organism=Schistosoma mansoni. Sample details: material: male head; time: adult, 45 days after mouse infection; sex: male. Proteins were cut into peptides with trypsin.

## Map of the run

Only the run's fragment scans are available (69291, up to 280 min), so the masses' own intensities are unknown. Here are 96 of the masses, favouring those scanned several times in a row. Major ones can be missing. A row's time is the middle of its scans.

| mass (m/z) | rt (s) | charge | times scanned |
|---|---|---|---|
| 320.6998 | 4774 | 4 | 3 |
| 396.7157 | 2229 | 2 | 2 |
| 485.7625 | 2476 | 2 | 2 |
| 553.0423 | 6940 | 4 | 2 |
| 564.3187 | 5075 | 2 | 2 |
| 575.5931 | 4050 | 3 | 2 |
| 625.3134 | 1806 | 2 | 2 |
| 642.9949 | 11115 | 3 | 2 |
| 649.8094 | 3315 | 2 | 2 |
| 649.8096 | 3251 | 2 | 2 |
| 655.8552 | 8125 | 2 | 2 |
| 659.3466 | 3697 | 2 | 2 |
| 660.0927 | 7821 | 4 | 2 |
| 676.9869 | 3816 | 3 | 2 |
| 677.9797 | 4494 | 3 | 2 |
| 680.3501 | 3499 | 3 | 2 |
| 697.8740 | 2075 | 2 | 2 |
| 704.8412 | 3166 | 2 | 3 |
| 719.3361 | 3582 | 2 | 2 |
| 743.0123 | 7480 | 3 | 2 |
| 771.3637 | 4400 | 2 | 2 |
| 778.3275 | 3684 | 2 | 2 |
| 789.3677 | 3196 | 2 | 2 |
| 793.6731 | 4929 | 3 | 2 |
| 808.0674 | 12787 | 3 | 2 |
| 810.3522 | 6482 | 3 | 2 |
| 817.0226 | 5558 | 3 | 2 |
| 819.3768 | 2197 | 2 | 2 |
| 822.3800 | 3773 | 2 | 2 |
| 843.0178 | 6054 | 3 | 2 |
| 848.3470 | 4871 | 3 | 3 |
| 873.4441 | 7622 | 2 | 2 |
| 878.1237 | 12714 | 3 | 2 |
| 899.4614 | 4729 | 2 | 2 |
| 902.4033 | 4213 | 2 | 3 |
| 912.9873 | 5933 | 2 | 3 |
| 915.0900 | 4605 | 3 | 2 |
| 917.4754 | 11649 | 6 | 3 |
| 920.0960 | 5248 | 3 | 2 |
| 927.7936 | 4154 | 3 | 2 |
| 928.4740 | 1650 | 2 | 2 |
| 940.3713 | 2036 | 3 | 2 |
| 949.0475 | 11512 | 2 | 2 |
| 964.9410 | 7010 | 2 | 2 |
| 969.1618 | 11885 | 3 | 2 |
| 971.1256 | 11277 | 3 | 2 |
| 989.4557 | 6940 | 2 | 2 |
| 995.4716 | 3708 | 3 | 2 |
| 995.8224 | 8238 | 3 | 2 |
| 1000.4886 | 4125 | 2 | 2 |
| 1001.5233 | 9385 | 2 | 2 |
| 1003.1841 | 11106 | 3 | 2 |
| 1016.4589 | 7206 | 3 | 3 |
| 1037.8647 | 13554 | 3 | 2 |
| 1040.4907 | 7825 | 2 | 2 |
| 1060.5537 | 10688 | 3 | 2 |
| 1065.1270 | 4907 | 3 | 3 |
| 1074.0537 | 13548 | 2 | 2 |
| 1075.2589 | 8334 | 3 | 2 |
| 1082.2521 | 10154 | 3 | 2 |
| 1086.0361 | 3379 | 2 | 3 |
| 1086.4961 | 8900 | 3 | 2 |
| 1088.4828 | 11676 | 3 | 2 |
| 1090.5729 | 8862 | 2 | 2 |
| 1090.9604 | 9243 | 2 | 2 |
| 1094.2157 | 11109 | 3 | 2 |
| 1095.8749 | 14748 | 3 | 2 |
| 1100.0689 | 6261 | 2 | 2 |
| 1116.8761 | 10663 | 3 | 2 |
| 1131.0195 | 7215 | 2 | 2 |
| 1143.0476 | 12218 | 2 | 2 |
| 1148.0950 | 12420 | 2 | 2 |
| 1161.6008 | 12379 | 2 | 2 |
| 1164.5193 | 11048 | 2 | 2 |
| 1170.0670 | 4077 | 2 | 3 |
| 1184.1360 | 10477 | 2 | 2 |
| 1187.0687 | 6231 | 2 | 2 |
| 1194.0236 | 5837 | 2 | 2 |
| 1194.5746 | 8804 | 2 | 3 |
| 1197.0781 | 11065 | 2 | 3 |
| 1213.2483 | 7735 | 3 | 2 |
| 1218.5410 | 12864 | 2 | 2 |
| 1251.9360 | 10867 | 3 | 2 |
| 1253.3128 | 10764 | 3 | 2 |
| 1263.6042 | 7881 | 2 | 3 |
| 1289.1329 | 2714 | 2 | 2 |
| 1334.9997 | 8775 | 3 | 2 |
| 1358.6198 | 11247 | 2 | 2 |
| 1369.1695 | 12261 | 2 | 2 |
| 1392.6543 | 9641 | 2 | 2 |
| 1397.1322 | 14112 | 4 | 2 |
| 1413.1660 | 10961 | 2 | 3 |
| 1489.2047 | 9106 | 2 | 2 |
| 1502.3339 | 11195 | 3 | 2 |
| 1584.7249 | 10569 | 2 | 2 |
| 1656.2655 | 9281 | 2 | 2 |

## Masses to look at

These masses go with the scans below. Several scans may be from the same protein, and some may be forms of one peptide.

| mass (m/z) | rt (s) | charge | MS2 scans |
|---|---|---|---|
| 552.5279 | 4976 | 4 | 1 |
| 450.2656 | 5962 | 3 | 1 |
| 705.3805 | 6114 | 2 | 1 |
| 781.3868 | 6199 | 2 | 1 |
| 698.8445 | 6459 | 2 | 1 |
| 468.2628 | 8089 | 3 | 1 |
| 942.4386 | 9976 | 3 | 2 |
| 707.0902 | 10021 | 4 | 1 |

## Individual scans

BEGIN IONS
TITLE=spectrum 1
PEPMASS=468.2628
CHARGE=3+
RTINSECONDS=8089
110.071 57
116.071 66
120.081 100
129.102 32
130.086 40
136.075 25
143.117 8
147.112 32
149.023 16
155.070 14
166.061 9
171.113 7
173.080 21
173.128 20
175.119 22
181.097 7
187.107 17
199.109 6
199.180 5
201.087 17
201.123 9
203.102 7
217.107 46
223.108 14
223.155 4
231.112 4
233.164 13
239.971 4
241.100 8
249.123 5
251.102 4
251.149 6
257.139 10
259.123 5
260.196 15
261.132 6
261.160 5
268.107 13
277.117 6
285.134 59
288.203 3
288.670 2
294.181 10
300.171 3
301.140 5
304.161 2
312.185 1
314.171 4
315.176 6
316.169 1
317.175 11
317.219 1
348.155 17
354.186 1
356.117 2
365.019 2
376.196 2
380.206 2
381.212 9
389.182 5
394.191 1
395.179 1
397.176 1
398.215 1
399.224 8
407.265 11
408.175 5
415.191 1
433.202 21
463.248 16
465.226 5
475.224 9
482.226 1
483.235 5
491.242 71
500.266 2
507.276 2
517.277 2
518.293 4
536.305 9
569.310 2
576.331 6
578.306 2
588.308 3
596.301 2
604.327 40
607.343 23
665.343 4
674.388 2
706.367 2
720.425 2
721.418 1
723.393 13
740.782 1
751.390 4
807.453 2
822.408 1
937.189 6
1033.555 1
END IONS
Hits:
* FHPTISLAEFIK 0.99
Protein: Lysine--tRNA ligase (A0A3Q0KK01)
Annotation: Imm-H at 110.07; Imm-F at 120.08; y1-H2O at 129.10; y1-NH3 at 130.09; y1 at 147.11; a2 at 257.14; y2 at 260.20; b2 at 285.13; int LAE at 314.17; int AEF at 348.16; a3 at 354.19; int PTIS at 399.22; y3 at 407.27; b4-H2O at 465.23; b4 at 483.24; y4-H2O at 518.29; y4 at 536.31; b5-H2O at 578.31; y5 at 607.34; b6-H2O at 665.34; y6 at 720.43; y7 at 807.45

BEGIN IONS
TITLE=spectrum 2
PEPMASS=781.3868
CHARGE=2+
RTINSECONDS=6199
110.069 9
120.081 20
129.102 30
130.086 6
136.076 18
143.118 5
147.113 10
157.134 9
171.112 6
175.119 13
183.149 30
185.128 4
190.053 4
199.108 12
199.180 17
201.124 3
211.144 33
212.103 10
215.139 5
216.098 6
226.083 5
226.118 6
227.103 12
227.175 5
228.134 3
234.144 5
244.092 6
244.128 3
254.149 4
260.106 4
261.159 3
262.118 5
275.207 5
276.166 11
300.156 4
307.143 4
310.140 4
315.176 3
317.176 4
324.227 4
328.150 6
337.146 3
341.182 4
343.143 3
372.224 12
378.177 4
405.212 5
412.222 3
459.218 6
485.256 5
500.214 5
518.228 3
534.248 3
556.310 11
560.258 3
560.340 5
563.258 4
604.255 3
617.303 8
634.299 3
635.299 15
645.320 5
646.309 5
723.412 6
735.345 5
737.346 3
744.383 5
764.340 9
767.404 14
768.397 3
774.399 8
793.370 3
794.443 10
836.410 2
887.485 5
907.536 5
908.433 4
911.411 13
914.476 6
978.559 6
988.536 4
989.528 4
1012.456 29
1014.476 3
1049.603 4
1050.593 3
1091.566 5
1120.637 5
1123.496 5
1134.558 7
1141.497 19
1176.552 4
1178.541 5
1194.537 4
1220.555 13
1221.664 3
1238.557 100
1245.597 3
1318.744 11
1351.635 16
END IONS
Hits:
* LPLPETFETEETR 0.99
Protein: Lysine--tRNA ligase (A0A3Q0KK01)
Annotation: Imm-F at 120.08; y1 at 175.12; a2 at 183.15; int PE-CO at 199.11; b2 at 211.14; int PE at 227.10; y2 at 276.17; int PET-H2O at 310.14; b3 at 324.23; int PET at 328.15; y3 at 405.21; y4 at 534.25; y5 at 635.30; y6 at 764.34; y7 at 911.41; y8 at 1012.46; y9-H2O at 1123.50; y9 at 1141.50; y10 at 1238.56; y11 at 1351.64

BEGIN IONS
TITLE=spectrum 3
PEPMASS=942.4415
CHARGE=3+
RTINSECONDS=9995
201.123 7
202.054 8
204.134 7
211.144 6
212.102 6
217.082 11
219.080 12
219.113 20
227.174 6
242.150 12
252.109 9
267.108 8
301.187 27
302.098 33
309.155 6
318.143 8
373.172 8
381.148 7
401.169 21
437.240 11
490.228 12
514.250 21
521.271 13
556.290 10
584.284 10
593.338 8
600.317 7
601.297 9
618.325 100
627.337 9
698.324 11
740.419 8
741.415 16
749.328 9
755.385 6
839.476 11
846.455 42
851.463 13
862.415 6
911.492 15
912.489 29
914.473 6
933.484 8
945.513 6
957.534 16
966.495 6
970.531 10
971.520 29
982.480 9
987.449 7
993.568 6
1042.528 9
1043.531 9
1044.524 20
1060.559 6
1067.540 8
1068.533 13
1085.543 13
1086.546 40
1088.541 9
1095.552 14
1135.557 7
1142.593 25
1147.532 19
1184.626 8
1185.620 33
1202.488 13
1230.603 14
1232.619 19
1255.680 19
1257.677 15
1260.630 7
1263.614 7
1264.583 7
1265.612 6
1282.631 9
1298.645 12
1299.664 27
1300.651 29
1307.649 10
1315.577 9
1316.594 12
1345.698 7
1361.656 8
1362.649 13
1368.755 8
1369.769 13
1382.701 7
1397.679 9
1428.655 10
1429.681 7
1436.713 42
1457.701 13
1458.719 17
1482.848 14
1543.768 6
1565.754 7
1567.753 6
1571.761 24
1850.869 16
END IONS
Hits:
* SETEFHDINEIIHLGDIIGC[Carbamidomethyl]SGSPGK 0.90
Protein: Lysine--tRNA ligase (A0A3Q0KK01)
Annotation: y2 at 204.13; b2 at 217.08; y3 at 301.19; y8 at 749.33; y9 at 862.42; b17²⁺ at 982.48; b19²⁺ at 1067.54; y12 at 1147.53; b10 at 1202.49; y13 at 1260.63; b11 at 1315.58; y14 at 1397.68; b12 at 1428.66; b16 at 1850.87
Probably co-isolated: DADVLIIVMPHQFLNR, 2+, precursor 941.01. Ions: b3 at 302.10; b4 at 401.17; b5 at 514.25; b6 at 627.34; b7 at 740.42; b9 at 970.53; y8 at 1042.53

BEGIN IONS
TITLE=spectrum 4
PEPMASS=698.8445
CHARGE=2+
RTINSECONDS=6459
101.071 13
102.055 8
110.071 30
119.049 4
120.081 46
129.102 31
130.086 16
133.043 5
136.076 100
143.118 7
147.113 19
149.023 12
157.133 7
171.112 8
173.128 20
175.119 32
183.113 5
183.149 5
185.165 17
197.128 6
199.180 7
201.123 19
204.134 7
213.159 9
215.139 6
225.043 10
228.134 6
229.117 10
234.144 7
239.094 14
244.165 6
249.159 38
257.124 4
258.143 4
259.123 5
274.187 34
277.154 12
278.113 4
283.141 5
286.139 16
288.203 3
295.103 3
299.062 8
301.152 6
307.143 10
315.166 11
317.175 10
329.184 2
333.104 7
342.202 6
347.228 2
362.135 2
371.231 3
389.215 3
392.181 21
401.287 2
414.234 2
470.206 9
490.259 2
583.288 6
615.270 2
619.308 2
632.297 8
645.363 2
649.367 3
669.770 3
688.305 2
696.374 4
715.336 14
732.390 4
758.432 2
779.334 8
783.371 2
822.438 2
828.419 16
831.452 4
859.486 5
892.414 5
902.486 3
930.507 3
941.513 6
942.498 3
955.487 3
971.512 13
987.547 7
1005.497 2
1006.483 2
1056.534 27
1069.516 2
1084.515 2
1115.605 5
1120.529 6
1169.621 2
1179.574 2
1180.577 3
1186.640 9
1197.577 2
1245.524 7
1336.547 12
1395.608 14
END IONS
Hits:
* YLDLLM[Oxidation]NEDVR 0.99
Protein: Lysine--tRNA ligase (A0A3Q0KK01)
Annotation: Imm-E at 102.06; Imm-Y at 136.08; y1 at 175.12; a2 at 249.16; y2 at 274.19; b2 at 277.15; int LDL at 342.20; y3 at 389.22; b3 at 392.18; y5-NH3 at 615.27; y5 at 632.30; y6-CH4SO at 715.34; y6 at 779.33; y7-CH4SO at 828.42; y7 at 892.41; y8 at 1005.50; y9-CH4SO at 1056.53; y9 at 1120.53; y10-CH4SO at 1169.62
Probably co-isolated: IGDINSVIIYC[Carbamidomethyl]K, 2+, precursor 697.87. Ions: y1 at 147.11; b2 at 171.11; b3 at 286.14; y2 at 307.14; y3 at 470.21; y4 at 583.29; y5 at 696.37

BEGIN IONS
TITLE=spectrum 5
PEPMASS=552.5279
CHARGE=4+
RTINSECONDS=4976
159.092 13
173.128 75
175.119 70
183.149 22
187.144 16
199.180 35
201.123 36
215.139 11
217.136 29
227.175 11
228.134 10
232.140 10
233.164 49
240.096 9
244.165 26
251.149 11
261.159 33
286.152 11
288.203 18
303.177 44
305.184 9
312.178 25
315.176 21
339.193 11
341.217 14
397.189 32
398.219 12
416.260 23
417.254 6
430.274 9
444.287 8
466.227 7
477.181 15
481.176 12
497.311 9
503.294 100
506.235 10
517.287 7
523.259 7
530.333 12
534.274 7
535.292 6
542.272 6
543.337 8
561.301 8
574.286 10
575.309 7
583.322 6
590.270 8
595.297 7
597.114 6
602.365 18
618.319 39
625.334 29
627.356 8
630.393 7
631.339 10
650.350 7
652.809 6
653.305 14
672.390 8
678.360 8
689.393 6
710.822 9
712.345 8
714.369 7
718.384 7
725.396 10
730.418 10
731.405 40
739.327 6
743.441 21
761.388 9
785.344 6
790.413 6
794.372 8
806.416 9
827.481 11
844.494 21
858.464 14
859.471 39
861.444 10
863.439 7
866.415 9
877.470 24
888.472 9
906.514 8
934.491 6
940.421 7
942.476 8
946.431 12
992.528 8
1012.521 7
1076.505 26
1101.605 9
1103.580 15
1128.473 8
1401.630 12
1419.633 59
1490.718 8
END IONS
Hits:
* KYSSLSSGEHLDDVSVSIAGR 0.99
Protein: Lysine--tRNA ligase (A0A3Q0KK01)
Annotation: y1 at 175.12; y2 at 232.14; y3-NH3 at 286.15; y3 at 303.18; b8-NH3²⁺ at 397.19; y4 at 416.26; b4 at 466.23; y5 at 503.29; b5-H2O at 561.30; b11²⁺ at 595.30; y6 at 602.37; b12²⁺ at 652.81; y7 at 689.39; b15-H2O²⁺ at 794.37; b10 at 1076.51; b13-H2O at 1401.63; b13 at 1419.63

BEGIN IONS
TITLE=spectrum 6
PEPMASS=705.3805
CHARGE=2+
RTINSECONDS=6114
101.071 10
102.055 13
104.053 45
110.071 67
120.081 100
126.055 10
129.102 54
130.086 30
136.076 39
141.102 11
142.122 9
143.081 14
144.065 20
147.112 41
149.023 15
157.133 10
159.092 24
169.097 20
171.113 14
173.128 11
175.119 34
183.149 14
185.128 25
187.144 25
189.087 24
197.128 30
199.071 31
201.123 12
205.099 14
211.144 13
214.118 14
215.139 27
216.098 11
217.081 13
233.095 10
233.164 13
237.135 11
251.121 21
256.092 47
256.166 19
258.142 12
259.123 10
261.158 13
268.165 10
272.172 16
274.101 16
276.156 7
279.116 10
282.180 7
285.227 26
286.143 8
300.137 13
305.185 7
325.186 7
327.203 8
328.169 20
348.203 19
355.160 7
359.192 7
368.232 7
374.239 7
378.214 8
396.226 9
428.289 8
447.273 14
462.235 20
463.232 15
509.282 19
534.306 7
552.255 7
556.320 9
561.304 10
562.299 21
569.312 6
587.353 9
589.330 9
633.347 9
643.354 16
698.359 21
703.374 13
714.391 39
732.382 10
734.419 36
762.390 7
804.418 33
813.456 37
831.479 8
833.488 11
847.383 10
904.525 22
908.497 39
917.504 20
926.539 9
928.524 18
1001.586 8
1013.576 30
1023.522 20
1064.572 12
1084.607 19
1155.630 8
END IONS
Hits:
* LTMFLTNTNNIK 0.90
Protein: Lysine--tRNA ligase (A0A3Q0KK01)
Annotation: Imm-M at 104.05; Imm-F at 120.08; y1-H2O at 129.10; y1-NH3 at 130.09; y1 at 147.11; a2 at 187.14; b2-H2O at 197.13; b2 at 215.14; b3-H2O at 328.17; y3 at 374.24; y5 at 589.33; y6 at 703.37; y7 at 804.42; y8 at 917.50; y9 at 1064.57
Probably co-isolated: DTGIDPIHVWEK, 2+, precursor 705.36. Ions: b2 at 217.08; b3 at 274.10; y2 at 276.16; y3 at 462.24; y4 at 561.30; y5 at 698.36; y7 at 908.50; y8 at 1023.52

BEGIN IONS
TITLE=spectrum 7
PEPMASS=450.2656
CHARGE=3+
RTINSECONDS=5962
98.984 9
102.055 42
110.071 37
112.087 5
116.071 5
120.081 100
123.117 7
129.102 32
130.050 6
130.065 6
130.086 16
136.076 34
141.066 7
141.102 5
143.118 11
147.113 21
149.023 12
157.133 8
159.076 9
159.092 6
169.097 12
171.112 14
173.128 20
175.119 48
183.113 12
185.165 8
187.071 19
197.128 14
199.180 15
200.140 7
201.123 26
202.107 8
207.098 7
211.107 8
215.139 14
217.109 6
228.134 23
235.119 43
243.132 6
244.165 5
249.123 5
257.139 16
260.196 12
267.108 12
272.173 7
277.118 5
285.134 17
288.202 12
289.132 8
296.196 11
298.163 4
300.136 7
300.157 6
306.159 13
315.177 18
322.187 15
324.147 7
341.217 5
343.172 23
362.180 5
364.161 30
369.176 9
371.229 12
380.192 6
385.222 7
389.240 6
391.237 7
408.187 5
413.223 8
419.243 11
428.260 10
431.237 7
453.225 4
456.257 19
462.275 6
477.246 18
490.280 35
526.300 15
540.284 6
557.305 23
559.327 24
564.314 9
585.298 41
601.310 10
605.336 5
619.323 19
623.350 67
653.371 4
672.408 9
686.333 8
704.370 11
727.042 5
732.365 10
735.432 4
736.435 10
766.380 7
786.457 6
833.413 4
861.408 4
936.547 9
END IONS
Hits:
* LGELSIIPHEIK 0.99
Protein: Lysine--tRNA ligase (A0A3Q0KK01)
Annotation: Imm-E at 102.06; Imm-H at 110.07; y1-H2O at 129.10; y1-NH3 at 130.09; a2 at 143.12; y1 at 147.11; b2 at 171.11; y2 at 260.20; b3 at 300.16; y3-H2O at 371.23; y3 at 389.24; y4 at 526.30; y5-H2O at 605.34; y5 at 623.35; y6 at 736.44; y8 at 936.55

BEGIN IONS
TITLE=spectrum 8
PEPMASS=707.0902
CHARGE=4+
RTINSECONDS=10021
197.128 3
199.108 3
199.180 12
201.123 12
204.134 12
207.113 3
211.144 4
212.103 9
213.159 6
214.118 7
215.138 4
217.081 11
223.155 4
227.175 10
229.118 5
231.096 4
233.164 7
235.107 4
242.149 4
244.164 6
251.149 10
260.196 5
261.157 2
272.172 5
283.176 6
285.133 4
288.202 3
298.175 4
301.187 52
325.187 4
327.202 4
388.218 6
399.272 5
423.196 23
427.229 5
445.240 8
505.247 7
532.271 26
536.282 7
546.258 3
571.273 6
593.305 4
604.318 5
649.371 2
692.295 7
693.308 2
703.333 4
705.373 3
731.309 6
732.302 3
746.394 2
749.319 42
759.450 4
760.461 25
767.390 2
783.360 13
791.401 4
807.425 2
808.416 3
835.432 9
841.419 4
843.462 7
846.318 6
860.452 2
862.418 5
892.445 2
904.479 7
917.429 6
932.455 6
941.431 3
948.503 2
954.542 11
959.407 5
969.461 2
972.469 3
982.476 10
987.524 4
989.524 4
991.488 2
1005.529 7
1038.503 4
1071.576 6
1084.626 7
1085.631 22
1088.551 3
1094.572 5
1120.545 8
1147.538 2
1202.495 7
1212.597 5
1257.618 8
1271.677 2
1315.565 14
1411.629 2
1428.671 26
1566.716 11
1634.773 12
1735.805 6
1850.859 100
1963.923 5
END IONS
Same neutral mass as scan 3, at another charge and at about the same time. The peaks in common include scan 3's b12, b16, b17²⁺, y2, y3, y8, y9 and y12.
Hits:
* SETEFHDINEIIHLGDIIGC[Carbamidomethyl]SGSPGK 0.99
Protein: Lysine--tRNA ligase (A0A3Q0KK01)
Annotation: int II-CO at 199.18; int DI-CO at 201.12; y2 at 204.13; y5-H2O²⁺ at 214.12; b2 at 217.08; int IH-CO at 223.16; int II at 227.18; int DI at 229.12; int ET at 231.10; int IH at 251.15; y3-H2O at 283.18; int FH at 285.13; y3 at 301.19; y4 at 388.22; y9-NH3²⁺ at 423.20; y5-H2O at 427.23; y5 at 445.24; y6 at 532.27; y7 at 692.30; b6 at 731.31; y8-NH3 at 732.30; y8 at 749.32; b13²⁺ at 783.36; b7 at 846.32; y9 at 862.42; b16-NH3²⁺ at 917.43; b8 at 959.41; b17²⁺ at 982.48; y12 at 1147.54; b10 at 1202.50; b11 at 1315.57; b12-NH3 at 1411.63; b12 at 1428.67; b15 at 1735.81; b16 at 1850.86; b17 at 1963.92

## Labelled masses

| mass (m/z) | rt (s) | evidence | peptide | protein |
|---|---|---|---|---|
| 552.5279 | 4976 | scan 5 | KYSSLSSGEHLDDVSVSIAGR | Lysine--tRNA ligase (A0A3Q0KK01) |
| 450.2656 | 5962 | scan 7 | LGELSIIPHEIK | Lysine--tRNA ligase (A0A3Q0KK01) |
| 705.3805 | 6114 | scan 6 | LTMFLTNTNNIK | Lysine--tRNA ligase (A0A3Q0KK01) |
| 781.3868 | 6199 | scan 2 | LPLPETFETEETR | Lysine--tRNA ligase (A0A3Q0KK01) |
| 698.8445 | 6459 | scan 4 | YLDLLM[Oxidation]NEDVR | Lysine--tRNA ligase (A0A3Q0KK01) |
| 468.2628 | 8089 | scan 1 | FHPTISLAEFIK | Lysine--tRNA ligase (A0A3Q0KK01) |
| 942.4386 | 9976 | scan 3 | SETEFHDINEIIHLGDIIGC[Carbamidomethyl]SGSPGK | Lysine--tRNA ligase (A0A3Q0KK01) |
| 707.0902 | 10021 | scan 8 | SETEFHDINEIIHLGDIIGC[Carbamidomethyl]SGSPGK | Lysine--tRNA ligase (A0A3Q0KK01) |

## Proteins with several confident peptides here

- Scans 1, 2, 3, 4, 5, 6, 7 and 8: 7 peptides of Lysine--tRNA ligase (A0A3Q0KK01). These scans cover residues 59-91, 125-150, 153-164, 191-201, 368-380 and 514-525 of its 634 residues.